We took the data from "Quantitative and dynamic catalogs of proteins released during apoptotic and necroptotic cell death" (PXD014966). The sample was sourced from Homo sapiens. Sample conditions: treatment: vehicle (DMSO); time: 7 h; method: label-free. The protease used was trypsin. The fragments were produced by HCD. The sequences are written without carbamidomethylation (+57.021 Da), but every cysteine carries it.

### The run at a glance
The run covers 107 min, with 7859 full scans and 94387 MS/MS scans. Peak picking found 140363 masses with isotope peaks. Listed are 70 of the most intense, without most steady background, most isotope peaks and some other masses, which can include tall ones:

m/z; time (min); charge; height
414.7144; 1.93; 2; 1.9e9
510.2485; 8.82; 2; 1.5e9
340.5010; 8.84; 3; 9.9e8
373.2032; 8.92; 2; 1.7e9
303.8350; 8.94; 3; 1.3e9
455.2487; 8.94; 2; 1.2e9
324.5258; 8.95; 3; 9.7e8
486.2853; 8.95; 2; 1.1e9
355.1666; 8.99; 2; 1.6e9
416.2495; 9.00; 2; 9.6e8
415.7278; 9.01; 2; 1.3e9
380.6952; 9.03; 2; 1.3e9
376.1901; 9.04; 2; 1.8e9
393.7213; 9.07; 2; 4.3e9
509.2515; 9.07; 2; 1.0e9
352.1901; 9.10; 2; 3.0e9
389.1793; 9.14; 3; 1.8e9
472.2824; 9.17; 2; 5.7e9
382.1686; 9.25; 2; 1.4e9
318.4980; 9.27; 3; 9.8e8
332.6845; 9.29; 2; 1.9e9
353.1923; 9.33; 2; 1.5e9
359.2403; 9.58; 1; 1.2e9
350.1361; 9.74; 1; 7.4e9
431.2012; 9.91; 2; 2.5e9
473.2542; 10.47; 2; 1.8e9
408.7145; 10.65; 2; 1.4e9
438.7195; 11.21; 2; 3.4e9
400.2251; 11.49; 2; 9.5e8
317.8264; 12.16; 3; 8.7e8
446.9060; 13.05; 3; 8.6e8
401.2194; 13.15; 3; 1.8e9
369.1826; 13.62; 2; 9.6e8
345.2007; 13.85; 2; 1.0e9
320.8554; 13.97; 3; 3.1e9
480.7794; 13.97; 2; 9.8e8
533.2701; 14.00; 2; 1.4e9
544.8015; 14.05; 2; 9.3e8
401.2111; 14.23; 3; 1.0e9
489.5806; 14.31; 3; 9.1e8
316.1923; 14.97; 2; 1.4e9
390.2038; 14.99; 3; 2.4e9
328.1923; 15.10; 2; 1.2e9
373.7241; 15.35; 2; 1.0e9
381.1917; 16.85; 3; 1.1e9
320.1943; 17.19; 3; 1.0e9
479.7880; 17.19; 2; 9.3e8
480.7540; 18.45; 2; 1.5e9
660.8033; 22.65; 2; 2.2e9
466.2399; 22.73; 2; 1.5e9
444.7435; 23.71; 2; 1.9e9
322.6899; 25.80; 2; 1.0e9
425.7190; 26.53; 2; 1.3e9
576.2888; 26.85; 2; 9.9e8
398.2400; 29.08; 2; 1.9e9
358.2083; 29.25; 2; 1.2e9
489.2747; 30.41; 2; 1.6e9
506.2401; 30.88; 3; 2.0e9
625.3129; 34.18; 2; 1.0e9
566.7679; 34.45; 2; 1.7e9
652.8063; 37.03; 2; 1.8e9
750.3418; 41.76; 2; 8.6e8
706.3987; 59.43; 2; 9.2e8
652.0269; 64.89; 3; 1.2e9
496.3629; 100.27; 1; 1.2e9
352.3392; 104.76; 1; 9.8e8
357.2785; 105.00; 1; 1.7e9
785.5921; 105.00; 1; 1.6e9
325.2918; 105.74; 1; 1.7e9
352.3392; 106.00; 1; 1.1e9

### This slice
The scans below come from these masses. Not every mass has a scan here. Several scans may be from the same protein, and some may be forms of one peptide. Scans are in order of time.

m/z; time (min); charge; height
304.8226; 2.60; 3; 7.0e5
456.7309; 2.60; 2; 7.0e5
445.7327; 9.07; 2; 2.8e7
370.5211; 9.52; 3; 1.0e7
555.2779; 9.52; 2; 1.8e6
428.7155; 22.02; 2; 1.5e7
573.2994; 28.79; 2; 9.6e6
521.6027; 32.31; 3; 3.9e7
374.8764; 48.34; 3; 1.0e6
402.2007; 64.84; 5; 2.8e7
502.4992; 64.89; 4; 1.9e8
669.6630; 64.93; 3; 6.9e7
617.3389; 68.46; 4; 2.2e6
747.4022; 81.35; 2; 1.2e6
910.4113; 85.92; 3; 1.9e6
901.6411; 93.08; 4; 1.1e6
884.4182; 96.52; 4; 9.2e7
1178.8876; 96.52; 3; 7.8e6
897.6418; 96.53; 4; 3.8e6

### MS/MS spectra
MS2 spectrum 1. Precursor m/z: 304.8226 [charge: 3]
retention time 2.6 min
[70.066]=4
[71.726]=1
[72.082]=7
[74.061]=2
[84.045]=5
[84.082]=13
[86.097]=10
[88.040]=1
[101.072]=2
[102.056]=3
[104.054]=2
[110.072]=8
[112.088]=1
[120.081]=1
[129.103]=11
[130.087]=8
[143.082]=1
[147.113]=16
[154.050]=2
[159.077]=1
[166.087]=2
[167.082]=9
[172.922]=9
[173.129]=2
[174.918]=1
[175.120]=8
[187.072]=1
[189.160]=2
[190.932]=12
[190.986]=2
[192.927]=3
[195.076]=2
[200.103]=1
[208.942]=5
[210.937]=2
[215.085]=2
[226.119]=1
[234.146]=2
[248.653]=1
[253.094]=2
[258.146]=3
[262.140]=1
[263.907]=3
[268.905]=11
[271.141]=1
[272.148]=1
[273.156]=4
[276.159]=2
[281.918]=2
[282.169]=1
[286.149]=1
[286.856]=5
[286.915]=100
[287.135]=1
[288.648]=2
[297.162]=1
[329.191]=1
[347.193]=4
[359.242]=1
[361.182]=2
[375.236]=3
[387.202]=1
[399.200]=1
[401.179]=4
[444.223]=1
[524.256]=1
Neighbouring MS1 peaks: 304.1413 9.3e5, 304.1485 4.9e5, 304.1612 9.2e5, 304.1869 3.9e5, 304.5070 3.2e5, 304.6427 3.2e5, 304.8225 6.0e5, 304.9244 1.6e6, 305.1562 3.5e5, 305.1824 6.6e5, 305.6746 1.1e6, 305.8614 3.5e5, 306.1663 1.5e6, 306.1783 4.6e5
Match: REDIHDK
Match confidence: 0.98
Alternative assignments: none
Protein: Epithelial membrane protein 2 (EMP2, P54851)
Fragment ions: {"74.061": "y1²⁺", "84.045": "imm. E-H2O", "84.082": "imm. K-NH3", "86.097": "imm. L/I", "88.040": "imm. D", "102.056": "imm. E", "110.072": "imm. H", "112.088": "imm. R-NH3", "129.103": "y1-H2O", "130.087": "y1-NH3", "147.113": "y1", "200.103": "y3²⁺", "262.140": "y2", "286.149": "b2", "399.200": "y3", "401.179": "b3"}

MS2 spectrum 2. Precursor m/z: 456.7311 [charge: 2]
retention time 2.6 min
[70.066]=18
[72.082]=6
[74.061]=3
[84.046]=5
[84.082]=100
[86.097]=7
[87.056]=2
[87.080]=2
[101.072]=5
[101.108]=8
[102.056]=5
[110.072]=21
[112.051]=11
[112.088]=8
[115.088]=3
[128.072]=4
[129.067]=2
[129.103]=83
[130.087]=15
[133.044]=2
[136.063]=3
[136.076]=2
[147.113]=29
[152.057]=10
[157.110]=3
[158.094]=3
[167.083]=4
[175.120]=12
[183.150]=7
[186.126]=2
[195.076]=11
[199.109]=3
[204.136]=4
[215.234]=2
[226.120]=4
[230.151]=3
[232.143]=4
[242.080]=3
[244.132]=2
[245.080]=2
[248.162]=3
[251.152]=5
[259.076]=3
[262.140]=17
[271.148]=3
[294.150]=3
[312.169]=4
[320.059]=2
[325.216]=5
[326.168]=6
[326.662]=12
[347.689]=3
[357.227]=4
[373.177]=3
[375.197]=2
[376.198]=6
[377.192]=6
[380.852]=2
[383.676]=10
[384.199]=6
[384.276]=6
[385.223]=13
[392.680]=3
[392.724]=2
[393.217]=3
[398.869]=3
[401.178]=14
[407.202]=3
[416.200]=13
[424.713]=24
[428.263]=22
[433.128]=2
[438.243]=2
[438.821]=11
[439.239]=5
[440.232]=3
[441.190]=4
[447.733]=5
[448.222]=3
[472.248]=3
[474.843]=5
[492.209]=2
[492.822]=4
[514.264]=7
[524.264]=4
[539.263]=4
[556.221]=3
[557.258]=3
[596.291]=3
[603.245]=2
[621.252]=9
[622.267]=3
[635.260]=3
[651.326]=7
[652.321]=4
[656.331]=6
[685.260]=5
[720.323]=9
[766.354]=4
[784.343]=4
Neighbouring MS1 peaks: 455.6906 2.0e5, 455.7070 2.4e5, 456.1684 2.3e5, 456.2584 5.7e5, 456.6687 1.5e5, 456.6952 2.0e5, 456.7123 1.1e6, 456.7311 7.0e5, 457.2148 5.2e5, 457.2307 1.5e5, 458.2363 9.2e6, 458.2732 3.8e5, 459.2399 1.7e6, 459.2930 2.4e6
The same neutral mass as scan 1, at another charge and at about the same time. Shared peaks include scan 1's b3, y1 and y2.
Match: REDIHDK
Match confidence: 0.95
Alternative assignments: none
Protein: Epithelial membrane protein 2 (EMP2, P54851)
Fragment ions: {"84.046": "imm. E-H2O", "84.082": "imm. K-NH3", "86.097": "imm. L/I", "101.108": "imm. K", "102.056": "imm. E", "110.072": "imm. H", "112.088": "imm. R-NH3", "129.103": "y1-H2O", "130.087": "y1-NH3", "147.113": "y1", "244.132": "y2-H2O", "262.140": "y2", "326.168": "b5²⁺", "373.177": "a3", "383.676": "b6²⁺", "401.178": "b3", "447.733": "precursor-H2O²⁺", "448.222": "precursor-NH3²⁺", "514.264": "b4", "651.326": "b5", "766.354": "b6"}

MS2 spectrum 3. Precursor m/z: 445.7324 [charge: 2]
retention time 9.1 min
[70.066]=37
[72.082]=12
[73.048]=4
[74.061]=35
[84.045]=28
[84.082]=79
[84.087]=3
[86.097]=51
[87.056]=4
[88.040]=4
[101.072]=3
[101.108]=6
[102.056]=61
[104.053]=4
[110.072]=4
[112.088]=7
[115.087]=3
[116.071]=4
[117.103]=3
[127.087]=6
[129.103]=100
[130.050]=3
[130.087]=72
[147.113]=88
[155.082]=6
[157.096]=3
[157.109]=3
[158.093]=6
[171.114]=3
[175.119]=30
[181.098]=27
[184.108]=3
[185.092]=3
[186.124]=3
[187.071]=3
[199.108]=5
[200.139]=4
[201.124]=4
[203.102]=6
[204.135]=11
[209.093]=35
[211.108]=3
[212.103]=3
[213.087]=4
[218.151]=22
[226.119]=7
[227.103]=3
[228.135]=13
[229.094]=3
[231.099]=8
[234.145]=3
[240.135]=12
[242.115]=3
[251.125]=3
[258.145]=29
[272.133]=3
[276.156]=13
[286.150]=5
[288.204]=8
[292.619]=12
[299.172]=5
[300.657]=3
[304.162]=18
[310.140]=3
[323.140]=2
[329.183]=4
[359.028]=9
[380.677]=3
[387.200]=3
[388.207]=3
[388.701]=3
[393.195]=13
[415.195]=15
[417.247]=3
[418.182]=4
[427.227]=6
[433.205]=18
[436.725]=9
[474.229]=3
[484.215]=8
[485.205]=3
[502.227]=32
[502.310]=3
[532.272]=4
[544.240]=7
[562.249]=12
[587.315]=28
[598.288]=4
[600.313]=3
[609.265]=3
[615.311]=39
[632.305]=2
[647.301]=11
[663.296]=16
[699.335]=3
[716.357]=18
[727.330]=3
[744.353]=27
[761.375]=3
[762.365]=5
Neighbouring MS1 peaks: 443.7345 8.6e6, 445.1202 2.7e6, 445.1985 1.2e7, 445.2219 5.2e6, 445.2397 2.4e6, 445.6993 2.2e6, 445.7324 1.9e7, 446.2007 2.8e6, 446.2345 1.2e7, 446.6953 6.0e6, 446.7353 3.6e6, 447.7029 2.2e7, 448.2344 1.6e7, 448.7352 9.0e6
Match: REESLEK
Match confidence: 0.95
Alternative assignments: none
Protein: Nuclear pore complex protein Nup133 (NUP133, Q8WUM0)
Fragment ions: {"84.045": "imm. E-H2O", "84.082": "imm. K-NH3", "86.097": "imm. L/I", "101.108": "imm. K", "102.056": "imm. E", "112.088": "imm. R-NH3", "129.103": "y1-H2O", "130.087": "y1-NH3", "147.113": "y1", "258.145": "y2-H2O", "276.156": "y2", "286.150": "b2", "387.200": "a3", "415.195": "b3", "436.725": "precursor-H2O²⁺", "474.229": "a4", "484.215": "b4-H2O", "485.205": "b4-NH3", "502.227": "b4", "587.315": "a5", "598.288": "b5-NH3", "615.311": "b5", "716.357": "a6", "727.330": "b6-NH3", "744.353": "b6"}

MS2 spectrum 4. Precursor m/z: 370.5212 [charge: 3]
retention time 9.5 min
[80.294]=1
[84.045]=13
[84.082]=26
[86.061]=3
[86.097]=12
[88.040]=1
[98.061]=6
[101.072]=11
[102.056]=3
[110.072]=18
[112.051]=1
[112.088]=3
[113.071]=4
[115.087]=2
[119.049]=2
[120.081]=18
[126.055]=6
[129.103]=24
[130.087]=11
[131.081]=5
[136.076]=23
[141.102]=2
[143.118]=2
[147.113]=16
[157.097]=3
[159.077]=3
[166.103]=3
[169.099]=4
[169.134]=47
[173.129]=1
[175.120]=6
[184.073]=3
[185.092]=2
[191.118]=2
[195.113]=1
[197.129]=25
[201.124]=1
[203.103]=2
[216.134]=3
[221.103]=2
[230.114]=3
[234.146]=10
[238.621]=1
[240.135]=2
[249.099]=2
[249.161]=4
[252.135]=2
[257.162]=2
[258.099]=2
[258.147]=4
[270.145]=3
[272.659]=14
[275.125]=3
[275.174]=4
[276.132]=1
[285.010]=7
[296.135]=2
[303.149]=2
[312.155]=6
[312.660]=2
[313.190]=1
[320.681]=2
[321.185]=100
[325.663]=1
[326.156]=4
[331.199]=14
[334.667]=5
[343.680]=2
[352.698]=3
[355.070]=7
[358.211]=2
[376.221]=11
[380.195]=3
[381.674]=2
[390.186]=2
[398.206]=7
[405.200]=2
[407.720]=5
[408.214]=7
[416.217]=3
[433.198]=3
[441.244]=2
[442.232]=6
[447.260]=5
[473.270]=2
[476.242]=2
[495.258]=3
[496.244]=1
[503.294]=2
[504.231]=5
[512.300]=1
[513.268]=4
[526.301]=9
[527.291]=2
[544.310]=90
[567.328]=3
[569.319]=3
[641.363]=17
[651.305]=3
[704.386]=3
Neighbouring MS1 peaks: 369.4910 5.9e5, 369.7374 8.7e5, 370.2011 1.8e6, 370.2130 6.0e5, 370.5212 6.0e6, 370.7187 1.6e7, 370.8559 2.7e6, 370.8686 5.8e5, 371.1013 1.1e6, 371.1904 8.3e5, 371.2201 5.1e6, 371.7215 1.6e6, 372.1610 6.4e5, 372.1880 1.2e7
Match: GTHHAFQPSK
Match confidence: 0.99
Alternative assignments: none
Protein: Ubiquitin carboxyl-terminal hydrolase 19 (USP19, O94966)
Fragment ions: {"84.045": "imm. Q-NH3", "84.082": "imm. K-NH3", "101.072": "imm. Q", "110.072": "imm. H", "120.081": "imm. F", "129.103": "y1-H2O", "130.087": "y1-NH3", "131.081": "a2", "147.113": "y1", "157.097": "y3-H2O²⁺", "159.077": "b2", "166.103": "y3²⁺", "216.134": "y2-H2O", "234.146": "y2", "296.135": "b3", "313.190": "y3-H2O", "326.156": "b6²⁺", "331.199": "y3", "381.674": "b7-NH3²⁺", "390.186": "b7²⁺", "405.200": "a4", "407.720": "y7²⁺", "433.198": "b4", "441.244": "y4-H2O", "442.232": "y4-NH3", "476.242": "y8²⁺", "504.231": "b5", "651.305": "b6"}
Looks chimeric with: VPPATQK, charge 2, m/z 370.72; its peaks: b2 197.129, y2 275.174, y3 376.221, y4 447.260, y5 544.310, y6 641.363

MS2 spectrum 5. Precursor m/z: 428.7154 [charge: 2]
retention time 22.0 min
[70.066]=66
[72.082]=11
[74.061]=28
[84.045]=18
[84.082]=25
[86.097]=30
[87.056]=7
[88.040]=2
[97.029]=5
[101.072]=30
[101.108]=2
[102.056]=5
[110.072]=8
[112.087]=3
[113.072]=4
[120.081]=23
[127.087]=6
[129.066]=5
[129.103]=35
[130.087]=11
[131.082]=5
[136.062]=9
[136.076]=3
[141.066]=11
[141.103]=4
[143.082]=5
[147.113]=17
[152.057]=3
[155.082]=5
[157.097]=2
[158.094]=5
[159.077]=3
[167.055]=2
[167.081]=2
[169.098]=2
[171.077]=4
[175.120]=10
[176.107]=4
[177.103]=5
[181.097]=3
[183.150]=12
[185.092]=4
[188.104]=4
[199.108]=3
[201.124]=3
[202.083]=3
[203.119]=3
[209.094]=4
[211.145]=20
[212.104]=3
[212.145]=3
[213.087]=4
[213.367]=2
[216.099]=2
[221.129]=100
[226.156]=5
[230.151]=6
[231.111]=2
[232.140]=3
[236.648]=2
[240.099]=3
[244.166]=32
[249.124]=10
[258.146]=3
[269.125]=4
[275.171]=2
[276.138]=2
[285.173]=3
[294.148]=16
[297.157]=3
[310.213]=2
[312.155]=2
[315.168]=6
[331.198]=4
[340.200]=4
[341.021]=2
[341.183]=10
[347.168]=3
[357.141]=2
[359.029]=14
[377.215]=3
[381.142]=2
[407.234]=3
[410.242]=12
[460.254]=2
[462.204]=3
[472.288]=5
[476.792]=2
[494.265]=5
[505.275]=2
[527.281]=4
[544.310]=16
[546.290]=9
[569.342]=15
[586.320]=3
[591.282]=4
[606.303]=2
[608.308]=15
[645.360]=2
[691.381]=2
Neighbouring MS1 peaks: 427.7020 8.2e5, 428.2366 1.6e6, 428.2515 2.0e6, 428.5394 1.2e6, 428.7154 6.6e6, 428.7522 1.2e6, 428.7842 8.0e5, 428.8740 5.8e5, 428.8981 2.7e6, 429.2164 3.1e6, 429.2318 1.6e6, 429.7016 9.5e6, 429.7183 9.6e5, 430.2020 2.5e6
Match: TFNSIM(+15.99)K
Match confidence: 0.85
Alternative assignments: none
Protein: Actin, cytoplasmic 1 (ACTB, P60709) (or a close relative)
Fragment ions: {"74.061": "a1", "84.082": "imm. K-NH3", "86.097": "imm. L/I", "87.056": "imm. N", "101.108": "imm. K", "120.081": "imm. F", "129.103": "y1-H2O", "130.087": "y1-NH3", "147.113": "y1", "221.129": "a2", "230.151": "y2-CH4SO", "231.111": "b2-H2O", "249.124": "b2", "276.138": "y2-H2O", "294.148": "y2", "297.157": "int NSI-H2O", "315.168": "int NSI", "407.234": "y3", "462.204": "int NSIM(+15.99)", "494.265": "y4", "544.310": "y5-CH4SO", "591.282": "y5-NH3", "608.308": "y5", "691.381": "y6-CH4SO"}

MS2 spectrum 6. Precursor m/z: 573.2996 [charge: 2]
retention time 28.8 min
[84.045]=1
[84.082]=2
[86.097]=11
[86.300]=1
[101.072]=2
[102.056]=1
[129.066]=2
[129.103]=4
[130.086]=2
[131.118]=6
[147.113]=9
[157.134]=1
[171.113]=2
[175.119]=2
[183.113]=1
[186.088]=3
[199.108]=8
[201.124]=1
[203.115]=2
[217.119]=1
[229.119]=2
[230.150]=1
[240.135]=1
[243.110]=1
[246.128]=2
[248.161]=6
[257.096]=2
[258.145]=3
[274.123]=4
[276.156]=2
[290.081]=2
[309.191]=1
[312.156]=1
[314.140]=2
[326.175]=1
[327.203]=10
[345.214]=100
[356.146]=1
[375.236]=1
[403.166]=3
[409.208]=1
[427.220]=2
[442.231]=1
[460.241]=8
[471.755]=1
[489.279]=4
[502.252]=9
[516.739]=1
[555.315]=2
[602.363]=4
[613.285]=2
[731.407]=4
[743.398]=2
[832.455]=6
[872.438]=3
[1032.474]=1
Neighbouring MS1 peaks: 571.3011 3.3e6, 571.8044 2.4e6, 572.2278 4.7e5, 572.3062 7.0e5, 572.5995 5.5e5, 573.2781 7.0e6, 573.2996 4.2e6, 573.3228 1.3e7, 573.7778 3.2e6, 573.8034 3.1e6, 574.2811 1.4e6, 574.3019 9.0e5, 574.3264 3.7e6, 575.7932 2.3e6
Match: AGGQTEINSLR
Match confidence: 0.99
Alternative assignments: none
Protein: Proline-serine-threonine phosphatase-interacting protein 1 (PSTPIP1, O43586)
Fragment ions: {"84.045": "imm. E-H2O", "86.097": "imm. L/I", "101.072": "a2", "102.056": "imm. E", "129.066": "b2", "175.119": "y1", "186.088": "b3", "375.236": "y3", "471.755": "y8-H2O²⁺", "489.279": "y4", "602.363": "y5", "731.407": "y6", "832.455": "y7"}

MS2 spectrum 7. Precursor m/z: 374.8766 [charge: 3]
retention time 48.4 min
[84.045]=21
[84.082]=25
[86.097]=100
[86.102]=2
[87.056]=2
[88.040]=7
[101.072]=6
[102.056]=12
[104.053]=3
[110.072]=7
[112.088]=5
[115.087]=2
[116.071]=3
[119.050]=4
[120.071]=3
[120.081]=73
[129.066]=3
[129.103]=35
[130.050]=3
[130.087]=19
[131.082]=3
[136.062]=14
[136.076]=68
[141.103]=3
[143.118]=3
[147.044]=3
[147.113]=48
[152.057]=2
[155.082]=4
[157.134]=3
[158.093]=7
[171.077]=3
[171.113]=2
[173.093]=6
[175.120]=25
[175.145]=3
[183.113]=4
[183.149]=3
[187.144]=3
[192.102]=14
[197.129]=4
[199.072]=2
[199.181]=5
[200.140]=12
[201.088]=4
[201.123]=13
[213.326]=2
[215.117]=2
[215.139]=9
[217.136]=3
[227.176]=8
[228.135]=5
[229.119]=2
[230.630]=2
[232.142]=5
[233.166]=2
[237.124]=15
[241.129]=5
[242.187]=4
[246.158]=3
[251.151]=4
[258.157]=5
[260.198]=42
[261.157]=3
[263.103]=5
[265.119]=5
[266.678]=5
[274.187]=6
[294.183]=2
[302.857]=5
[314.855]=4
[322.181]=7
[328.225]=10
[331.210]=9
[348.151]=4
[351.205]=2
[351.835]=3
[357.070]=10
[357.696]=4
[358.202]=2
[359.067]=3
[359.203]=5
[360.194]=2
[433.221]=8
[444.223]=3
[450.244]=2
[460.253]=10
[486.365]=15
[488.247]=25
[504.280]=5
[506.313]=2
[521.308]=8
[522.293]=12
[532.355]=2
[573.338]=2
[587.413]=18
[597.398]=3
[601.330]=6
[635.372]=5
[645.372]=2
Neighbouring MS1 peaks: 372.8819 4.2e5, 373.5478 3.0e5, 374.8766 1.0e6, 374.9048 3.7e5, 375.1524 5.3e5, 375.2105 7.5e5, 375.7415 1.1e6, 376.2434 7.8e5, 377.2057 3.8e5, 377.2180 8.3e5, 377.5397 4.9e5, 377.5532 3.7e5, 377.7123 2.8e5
Match: TRTELFDLK
Match confidence: 0.99
Alternative assignments: none
Protein: Homeobox protein cut-like 1 (CUX1, P39880)
Fragment ions: {"84.045": "imm. E-H2O", "84.082": "imm. K-NH3", "86.097": "imm. L/I", "88.040": "imm. D", "102.056": "imm. E", "112.088": "imm. R-NH3", "120.081": "imm. F", "129.103": "y1-H2O", "130.087": "y1-NH3", "147.113": "y1", "241.129": "b2-NH3", "242.187": "y2-H2O", "258.157": "b2", "260.198": "y2", "331.210": "a3", "359.203": "b3", "460.253": "a4", "488.247": "b4", "504.280": "y4-H2O", "522.293": "y4", "573.338": "a5", "601.330": "b5", "635.372": "y5"}

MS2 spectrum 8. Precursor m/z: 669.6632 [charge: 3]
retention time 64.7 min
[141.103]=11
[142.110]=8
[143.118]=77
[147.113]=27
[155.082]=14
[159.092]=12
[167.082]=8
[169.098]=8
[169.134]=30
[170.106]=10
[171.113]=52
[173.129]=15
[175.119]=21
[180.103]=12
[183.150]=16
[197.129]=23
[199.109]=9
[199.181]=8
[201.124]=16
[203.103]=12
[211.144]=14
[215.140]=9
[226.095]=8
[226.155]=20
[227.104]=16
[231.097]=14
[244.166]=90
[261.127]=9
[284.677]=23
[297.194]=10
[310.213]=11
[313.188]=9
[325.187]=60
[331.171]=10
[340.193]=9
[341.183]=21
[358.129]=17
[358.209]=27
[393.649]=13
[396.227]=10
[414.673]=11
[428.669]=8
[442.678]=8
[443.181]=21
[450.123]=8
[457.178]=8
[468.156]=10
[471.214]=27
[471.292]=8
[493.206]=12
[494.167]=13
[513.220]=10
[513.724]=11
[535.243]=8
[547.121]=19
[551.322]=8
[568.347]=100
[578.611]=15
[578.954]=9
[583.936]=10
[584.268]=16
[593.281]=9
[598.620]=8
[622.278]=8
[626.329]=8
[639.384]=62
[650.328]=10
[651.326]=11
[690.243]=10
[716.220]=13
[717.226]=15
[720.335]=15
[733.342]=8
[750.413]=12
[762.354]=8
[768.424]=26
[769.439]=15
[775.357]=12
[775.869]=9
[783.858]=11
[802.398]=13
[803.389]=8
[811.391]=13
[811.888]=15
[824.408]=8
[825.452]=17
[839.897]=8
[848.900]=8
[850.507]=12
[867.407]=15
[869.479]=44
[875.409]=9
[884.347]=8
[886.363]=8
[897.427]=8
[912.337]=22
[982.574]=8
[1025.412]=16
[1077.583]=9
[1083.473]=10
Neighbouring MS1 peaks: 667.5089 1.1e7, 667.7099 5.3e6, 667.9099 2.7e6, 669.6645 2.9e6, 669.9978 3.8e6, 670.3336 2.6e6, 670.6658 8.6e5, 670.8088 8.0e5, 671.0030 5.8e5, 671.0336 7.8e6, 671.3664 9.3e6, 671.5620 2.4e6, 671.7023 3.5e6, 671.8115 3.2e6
Match: VAPEEHPVLLTEAPLNPK, carrying an iron(III) ion in place of three protons (+52.911 Da) at an undetermined site
Match confidence: 0.90
Alternative assignments: none
Protein: Actin, cytoplasmic 1 (ACTB, P60709) (or a close relative)
Fragment ions: {"141.103": "int AP-CO", "143.118": "a2", "147.113": "y1", "169.098": "int AP", "169.134": "int PV-CO", "171.113": "b2", "183.150": "int PL-CO", "197.129": "int PV", "199.109": "int PE-CO", "203.103": "int TE-CO", "211.144": "int PL", "215.140": "int LT", "226.155": "y2-H2O", "227.104": "int PE", "231.097": "int TE", "244.166": "y2", "284.677": "y5²⁺", "310.213": "int PVL", "325.187": "int PLN", "341.183": "y3-NH3", "358.209": "y3", "396.227": "int APLN", "471.292": "y4", "513.220": "b9²⁺", "513.724": "b9²⁺+i", "551.322": "y5-NH3", "568.347": "y5", "639.384": "y6", "716.220": "b6", "720.335": "b13²⁺", "750.413": "y7-H2O", "768.424": "y7", "869.479": "y8", "884.347": "a8", "912.337": "b8", "982.574": "y9", "1025.412": "b9"}

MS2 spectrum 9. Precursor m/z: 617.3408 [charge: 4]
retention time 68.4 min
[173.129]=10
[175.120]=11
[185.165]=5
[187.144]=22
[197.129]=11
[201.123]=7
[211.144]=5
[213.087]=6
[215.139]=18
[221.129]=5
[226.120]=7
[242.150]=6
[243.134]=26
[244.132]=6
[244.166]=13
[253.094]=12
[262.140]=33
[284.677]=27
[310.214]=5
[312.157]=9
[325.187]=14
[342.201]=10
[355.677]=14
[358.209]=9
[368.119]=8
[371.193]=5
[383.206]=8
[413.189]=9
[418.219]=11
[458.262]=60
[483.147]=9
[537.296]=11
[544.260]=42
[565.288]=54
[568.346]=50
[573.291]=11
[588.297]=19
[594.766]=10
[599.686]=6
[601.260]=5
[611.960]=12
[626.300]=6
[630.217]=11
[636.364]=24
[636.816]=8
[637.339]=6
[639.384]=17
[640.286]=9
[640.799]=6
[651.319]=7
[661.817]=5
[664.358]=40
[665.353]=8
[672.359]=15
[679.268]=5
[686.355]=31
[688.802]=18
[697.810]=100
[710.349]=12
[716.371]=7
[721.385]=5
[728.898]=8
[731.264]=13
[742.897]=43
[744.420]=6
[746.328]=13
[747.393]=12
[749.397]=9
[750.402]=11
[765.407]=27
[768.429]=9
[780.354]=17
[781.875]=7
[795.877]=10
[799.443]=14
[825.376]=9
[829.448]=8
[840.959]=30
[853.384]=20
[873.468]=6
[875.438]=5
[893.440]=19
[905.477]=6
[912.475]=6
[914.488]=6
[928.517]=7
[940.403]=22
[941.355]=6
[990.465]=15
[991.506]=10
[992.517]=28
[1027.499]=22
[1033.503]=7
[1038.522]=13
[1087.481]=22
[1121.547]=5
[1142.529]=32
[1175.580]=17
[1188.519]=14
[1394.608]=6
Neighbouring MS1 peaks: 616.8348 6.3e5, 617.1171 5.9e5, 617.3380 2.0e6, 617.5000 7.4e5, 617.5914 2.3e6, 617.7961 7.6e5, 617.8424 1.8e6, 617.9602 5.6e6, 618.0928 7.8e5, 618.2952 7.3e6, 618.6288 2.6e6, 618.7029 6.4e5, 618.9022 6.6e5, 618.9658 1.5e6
Against scan 8, the neutral mass is about 459.37 Da heavier. Recurring here: scan 8's y2, y3, y5, y5²⁺, y6 and y7. Moved by the same mass, divided by the ion's charge: scan 8's b6 to 1175.580 (b10 here), b9²⁺ to 742.897 (b13²⁺ here).
Match: NELRVAPEEHPVLLTEAPLNPK
Match confidence: 0.99
Alternative assignments: none
Protein: Actin, cytoplasmic 1 (ACTB, P60709) (or a close relative)
Fragment ions: {"244.166": "y2", "284.677": "y5²⁺", "310.214": "int PVL", "325.187": "int PLN", "342.201": "b6²⁺", "358.209": "y3", "568.346": "y5", "588.297": "b10²⁺", "636.816": "b11²⁺", "639.384": "y6", "686.355": "b12²⁺", "742.897": "b13²⁺", "768.429": "y7", "799.443": "b14²⁺", "840.959": "b15-H2O²⁺", "905.477": "b16-H2O²⁺", "914.488": "b16²⁺", "1038.522": "b9", "1175.580": "b10"}

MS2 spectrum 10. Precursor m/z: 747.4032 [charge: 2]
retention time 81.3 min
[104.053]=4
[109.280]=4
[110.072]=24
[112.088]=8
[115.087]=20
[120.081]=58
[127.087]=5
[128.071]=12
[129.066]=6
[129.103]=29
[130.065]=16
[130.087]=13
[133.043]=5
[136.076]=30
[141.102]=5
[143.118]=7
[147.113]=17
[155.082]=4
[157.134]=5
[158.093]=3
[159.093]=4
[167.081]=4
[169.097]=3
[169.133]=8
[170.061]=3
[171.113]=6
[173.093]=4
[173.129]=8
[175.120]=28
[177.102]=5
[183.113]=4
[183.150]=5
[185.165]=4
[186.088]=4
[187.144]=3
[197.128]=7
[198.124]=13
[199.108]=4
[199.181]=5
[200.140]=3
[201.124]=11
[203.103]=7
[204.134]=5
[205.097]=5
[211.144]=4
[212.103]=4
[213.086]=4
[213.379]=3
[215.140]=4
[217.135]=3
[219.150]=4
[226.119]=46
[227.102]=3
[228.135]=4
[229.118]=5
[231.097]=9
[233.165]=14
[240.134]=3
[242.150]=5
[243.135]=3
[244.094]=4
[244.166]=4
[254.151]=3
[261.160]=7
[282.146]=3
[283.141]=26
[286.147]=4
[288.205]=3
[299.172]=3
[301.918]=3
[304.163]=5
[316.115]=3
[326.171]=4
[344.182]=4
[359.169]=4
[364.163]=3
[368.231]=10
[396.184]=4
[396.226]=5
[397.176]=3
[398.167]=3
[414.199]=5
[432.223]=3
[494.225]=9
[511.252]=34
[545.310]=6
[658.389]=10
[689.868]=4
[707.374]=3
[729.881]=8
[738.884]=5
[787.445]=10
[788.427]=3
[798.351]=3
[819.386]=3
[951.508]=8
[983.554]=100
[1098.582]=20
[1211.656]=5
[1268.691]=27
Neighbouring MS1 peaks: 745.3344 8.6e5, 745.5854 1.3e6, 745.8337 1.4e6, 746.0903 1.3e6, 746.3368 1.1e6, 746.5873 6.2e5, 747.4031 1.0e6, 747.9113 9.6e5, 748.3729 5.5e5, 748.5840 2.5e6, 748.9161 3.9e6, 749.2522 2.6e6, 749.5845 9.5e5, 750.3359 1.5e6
Match: PQGLDPVEILQER
Match confidence: 0.99
Alternative assignments: none
Protein: SWI/SNF-related matrix-associated actin-dependent regulator of chromatin subfamily A member 2 (SMARCA2, P51531)
Fragment ions: {"112.088": "imm. R-NH3", "143.118": "int GL-CO", "158.093": "y1-NH3", "169.133": "int PV-CO", "171.113": "int GL", "175.120": "y1", "186.088": "int QG", "197.128": "int PV", "198.124": "a2", "201.124": "int LD-CO", "213.086": "int DP", "215.140": "int EI-CO", "226.119": "b2", "229.118": "int LD", "242.150": "int LQ", "243.135": "int EI", "283.141": "b3", "299.172": "int QGL", "304.163": "y2", "326.171": "int LDP", "368.231": "a4", "396.226": "b4", "414.199": "int QGLD", "432.223": "y3", "494.225": "b5-NH3", "511.252": "b5", "545.310": "y4", "658.389": "y5", "689.868": "y12-H2O²⁺", "707.374": "b7", "738.884": "precursor-NH3²⁺", "819.386": "b8-NH3", "983.554": "y8", "1098.582": "y9", "1211.656": "y10", "1268.691": "y11"}

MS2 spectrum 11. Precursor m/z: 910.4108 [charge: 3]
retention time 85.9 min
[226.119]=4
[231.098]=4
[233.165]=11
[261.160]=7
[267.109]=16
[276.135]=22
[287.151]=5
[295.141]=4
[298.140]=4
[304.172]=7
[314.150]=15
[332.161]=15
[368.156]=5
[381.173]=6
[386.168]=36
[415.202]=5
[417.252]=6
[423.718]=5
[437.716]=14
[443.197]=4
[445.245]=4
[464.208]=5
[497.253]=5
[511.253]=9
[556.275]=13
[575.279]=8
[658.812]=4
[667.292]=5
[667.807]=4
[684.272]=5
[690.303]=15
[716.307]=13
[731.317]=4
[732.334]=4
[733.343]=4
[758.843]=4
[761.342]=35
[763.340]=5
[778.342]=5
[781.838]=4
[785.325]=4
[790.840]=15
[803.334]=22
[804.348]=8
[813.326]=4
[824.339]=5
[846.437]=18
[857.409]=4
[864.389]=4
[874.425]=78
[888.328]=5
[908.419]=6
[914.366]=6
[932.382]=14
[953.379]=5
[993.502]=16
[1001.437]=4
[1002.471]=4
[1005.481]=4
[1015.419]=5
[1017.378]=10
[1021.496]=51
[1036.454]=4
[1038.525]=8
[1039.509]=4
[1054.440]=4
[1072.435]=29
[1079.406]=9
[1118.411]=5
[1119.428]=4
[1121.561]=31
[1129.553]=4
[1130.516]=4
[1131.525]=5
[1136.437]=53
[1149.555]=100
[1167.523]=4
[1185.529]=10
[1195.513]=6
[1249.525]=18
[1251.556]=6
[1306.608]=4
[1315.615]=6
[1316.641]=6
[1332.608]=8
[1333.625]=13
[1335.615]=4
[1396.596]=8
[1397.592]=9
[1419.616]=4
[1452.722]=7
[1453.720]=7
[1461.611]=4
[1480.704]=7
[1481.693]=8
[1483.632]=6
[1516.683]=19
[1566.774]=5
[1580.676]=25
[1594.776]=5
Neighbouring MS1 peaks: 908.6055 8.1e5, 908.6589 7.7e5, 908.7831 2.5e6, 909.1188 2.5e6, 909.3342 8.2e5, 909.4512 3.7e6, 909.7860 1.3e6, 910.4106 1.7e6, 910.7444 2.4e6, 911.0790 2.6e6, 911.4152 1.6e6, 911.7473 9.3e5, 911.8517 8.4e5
Match: FRCPEALFQPSFLGM(+15.99)ESCGIHET
Match confidence: 0.99
Alternative assignments: none
Protein: Actin, cytoplasmic 1 (ACTB, P60709) (or a close relative)
Fragment ions: {"226.119": "int QP", "231.098": "y2-H2O", "233.165": "int LF-CO", "261.160": "int LF", "267.109": "int HE", "276.135": "int FQ", "287.151": "b2-NH3", "298.140": "int PEA", "314.150": "int PSF-H2O", "332.161": "int PSF", "368.156": "y3-H2O", "381.173": "b6²⁺", "386.168": "y3", "437.716": "b7²⁺", "445.245": "int PSFL", "464.208": "b3", "511.253": "b8²⁺", "556.275": "y5", "575.279": "b9²⁺", "658.812": "b11-NH3²⁺", "690.303": "b5", "716.307": "y6", "732.334": "b12-NH3²⁺", "733.343": "a6", "758.843": "y14-CH4SO²⁺", "761.342": "b6", "781.838": "y14-H2O²⁺", "785.325": "y7-H2O", "790.840": "y14²⁺", "803.334": "y7", "857.409": "b7-NH3", "874.425": "b7", "914.366": "y8-H2O", "932.382": "y8", "993.502": "a8", "1015.419": "y9-CH4SO", "1021.496": "b8", "1072.435": "y10-CH4SO", "1079.406": "y9", "1121.561": "a9", "1136.437": "y10", "1149.555": "b9", "1185.529": "y11-CH4SO", "1249.525": "y11", "1315.615": "b11-H2O", "1333.625": "b11", "1396.596": "y12", "1397.592": "y12+i", "1419.616": "y13-CH4SO", "1452.722": "a12", "1453.720": "a12+i", "1480.704": "b12", "1483.632": "y13", "1516.683": "y14-CH4SO", "1580.676": "y14"}

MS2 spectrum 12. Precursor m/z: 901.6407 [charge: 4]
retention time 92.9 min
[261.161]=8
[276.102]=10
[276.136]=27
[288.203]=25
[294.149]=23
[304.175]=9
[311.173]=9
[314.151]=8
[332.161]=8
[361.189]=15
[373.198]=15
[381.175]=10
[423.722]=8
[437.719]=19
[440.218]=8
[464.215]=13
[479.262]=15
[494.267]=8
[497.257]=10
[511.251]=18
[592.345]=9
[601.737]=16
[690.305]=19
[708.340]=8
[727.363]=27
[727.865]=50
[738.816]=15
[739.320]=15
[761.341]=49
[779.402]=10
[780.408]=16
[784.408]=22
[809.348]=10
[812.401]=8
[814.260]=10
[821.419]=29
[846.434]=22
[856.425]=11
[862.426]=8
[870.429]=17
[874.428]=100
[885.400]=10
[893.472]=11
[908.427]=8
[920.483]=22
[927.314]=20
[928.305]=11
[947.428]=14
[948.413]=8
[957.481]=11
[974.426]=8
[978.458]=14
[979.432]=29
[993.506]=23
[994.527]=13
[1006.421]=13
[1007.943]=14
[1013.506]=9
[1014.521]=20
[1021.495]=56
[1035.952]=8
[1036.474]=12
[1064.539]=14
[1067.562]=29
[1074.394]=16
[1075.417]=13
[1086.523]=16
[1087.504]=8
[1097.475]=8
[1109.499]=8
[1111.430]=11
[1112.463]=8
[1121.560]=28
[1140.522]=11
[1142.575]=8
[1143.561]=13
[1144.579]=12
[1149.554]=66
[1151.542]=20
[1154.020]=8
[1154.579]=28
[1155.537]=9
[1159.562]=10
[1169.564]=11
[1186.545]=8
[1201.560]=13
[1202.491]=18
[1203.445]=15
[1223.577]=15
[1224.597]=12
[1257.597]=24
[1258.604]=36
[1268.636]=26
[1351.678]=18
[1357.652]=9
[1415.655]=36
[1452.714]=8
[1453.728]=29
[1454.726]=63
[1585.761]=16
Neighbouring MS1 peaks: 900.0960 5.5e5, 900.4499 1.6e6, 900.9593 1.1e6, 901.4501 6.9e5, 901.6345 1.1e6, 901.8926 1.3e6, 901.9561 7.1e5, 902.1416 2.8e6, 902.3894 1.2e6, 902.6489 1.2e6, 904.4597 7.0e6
Match: unidentified

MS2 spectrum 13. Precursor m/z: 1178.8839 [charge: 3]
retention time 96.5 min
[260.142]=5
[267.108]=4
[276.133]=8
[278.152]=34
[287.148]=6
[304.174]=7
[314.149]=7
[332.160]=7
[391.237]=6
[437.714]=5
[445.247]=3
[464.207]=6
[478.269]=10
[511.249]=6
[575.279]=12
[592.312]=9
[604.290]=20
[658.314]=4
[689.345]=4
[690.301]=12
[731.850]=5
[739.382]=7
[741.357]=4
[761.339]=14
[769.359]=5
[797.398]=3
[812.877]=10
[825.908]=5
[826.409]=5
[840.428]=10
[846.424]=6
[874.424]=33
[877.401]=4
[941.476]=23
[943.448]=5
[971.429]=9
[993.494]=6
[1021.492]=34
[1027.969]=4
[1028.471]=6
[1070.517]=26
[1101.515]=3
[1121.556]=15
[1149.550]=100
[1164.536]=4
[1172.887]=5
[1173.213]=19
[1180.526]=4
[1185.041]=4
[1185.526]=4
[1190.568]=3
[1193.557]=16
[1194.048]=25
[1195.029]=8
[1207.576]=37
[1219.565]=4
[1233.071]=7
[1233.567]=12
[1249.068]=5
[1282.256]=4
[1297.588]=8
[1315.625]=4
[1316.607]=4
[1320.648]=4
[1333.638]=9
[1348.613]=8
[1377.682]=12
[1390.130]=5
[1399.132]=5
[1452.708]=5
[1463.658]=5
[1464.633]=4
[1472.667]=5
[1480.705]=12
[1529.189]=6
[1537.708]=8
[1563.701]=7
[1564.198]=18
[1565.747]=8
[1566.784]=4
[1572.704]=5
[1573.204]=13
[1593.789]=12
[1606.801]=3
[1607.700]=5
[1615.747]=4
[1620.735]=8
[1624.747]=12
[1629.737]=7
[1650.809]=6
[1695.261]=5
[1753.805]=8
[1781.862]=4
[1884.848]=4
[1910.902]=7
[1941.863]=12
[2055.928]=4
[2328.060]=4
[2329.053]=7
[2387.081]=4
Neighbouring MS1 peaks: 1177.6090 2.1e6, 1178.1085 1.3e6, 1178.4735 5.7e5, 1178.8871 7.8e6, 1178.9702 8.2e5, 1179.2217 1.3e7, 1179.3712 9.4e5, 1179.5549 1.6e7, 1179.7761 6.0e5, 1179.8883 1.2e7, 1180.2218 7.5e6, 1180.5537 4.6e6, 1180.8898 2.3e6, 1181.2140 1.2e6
Against scan 11, this peptide measures about 805.42 Da heavier. Recurring here: that scan's b7, b7²⁺, b8, b8²⁺, b9, b9²⁺, b11 and b12. Moved by the same mass, divided by the ion's charge: scan 11's y10 to 1941.863 (y17 here), y14²⁺ to 1193.557 (y21²⁺ here).
Match: FRCPEALFQPSFLGMESCGIHETTFNSIMK
Match confidence: 0.99
Alternative assignments: none
Protein: Actin, cytoplasmic 1 (ACTB, P60709) (or a close relative)
Fragment ions: {"260.142": "y2-H2O", "267.108": "int HE", "276.133": "int FQ", "278.152": "y2", "287.148": "b2-NH3", "304.174": "b2", "314.149": "int PSF-H2O", "332.160": "int PSF", "391.237": "y3", "437.714": "b7²⁺", "445.247": "int PSFL", "464.207": "b3", "478.269": "y4", "511.249": "b8²⁺", "575.279": "b9²⁺", "592.312": "y5", "604.290": "y10²⁺", "658.314": "b11-H2O²⁺", "689.345": "y12²⁺", "690.301": "b5", "731.850": "b12-H2O²⁺", "739.382": "y6", "761.339": "b6", "769.359": "y13²⁺", "797.398": "b13²⁺", "812.877": "y14²⁺", "825.908": "b14²⁺", "826.409": "b14²⁺+i", "840.428": "y7", "846.424": "a7", "874.424": "b7", "877.401": "y15²⁺", "941.476": "y8", "971.429": "y17²⁺", "993.494": "a8", "1021.492": "b8", "1027.969": "y18²⁺", "1028.471": "y18²⁺+i", "1070.517": "y9", "1121.556": "a9", "1149.550": "b9", "1164.536": "b20²⁺", "1172.887": "precursor-H2O³⁺", "1173.213": "precursor-NH3³⁺", "1185.041": "y21-NH3²⁺", "1193.557": "y21²⁺", "1207.576": "y10", "1233.071": "b21²⁺", "1233.567": "b21²⁺+i", "1249.068": "y22-NH3²⁺", "1297.588": "b22²⁺", "1315.625": "b11-H2O", "1316.607": "b11-NH3", "1333.638": "b11", "1377.682": "y12", "1390.130": "b24-NH3²⁺", "1452.708": "a12", "1480.705": "b12", "1529.189": "b26²⁺", "1537.708": "y13", "1563.701": "b27-H2O²⁺", "1564.198": "b27-NH3²⁺", "1572.704": "b27²⁺", "1573.204": "b27²⁺+i", "1593.789": "b13", "1620.735": "b28-NH3²⁺", "1624.747": "y14", "1650.809": "b14", "1781.862": "b15", "1910.902": "b16", "1941.863": "y17", "2328.060": "b20", "2329.053": "b20+i"}

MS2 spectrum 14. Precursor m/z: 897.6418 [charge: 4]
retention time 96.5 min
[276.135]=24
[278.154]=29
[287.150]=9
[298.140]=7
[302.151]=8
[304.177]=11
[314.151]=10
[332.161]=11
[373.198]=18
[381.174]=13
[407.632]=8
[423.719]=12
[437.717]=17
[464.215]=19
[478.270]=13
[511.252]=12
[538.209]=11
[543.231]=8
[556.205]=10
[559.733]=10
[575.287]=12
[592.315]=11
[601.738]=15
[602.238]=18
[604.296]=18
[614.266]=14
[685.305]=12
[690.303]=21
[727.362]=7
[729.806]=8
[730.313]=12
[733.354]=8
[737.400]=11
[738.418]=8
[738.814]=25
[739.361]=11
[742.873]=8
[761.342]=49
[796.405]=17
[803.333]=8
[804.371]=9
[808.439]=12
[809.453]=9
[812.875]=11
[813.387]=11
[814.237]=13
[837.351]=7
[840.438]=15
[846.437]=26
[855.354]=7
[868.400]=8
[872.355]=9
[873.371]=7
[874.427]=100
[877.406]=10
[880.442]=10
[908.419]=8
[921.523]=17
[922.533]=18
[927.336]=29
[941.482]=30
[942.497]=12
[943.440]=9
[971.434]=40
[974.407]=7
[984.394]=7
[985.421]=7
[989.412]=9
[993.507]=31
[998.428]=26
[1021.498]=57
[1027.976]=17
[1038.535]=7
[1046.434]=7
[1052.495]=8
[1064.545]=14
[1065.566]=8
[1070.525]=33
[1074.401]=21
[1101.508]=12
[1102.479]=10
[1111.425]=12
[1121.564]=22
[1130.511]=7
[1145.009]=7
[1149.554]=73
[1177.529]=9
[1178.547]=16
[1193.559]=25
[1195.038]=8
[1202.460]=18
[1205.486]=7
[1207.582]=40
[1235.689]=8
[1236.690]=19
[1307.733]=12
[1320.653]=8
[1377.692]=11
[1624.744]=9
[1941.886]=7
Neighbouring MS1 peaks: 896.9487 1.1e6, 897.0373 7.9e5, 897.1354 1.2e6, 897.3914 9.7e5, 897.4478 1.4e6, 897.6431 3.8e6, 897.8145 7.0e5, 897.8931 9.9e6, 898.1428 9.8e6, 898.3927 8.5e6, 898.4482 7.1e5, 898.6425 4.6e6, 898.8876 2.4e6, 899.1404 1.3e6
Match: unassigned

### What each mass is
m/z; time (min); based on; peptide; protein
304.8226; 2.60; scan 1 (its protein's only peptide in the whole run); REDIHDK; EMP2 (rests on one peptide)
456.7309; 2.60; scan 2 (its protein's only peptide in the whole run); REDIHDK; EMP2 (rests on one peptide)
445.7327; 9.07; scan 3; REESLEK; NUP133
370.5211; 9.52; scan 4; GTHHAFQPSK; USP19
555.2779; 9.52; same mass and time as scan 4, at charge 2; GTHHAFQPSK; USP19
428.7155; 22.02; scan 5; TFNSIM(+15.99)K; ACTB (or a close relative)
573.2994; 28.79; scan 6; AGGQTEINSLR; PSTPIP1
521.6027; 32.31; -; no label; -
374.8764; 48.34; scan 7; TRTELFDLK; CUX1
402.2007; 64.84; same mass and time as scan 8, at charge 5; VAPEEHPVLLTEAPLNPK with an iron(III) ion in place of three protons (+52.911 Da); the site is not settled; ACTB (or a close relative)
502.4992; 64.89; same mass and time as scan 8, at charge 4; VAPEEHPVLLTEAPLNPK and an iron(III) ion in place of three protons (+52.911 Da), position not fixed by the fragments; ACTB (or a close relative)
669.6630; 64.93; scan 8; VAPEEHPVLLTEAPLNPK, carrying an iron(III) ion in place of three protons (+52.911 Da) at an undetermined site; ACTB (or a close relative)
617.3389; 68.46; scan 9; NELRVAPEEHPVLLTEAPLNPK; ACTB (or a close relative)
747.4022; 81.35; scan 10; PQGLDPVEILQER; SMARCA2
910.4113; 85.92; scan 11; FRCPEALFQPSFLGM(+15.99)ESCGIHET; ACTB (or a close relative)
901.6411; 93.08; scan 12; no label; -
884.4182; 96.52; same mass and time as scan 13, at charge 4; FRCPEALFQPSFLGMESCGIHETTFNSIMK; ACTB (or a close relative)
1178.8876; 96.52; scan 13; FRCPEALFQPSFLGMESCGIHETTFNSIMK; ACTB (or a close relative)
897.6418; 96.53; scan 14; no label; -

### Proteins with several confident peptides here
- Scans 5, 8, 9, 11 and 13: 5 peptides of Actin, cytoplasmic 1 (ACTB, P60709). These scans cover residues 92-113 and 255-284 of its 375 residues. Each could also come from a close relative.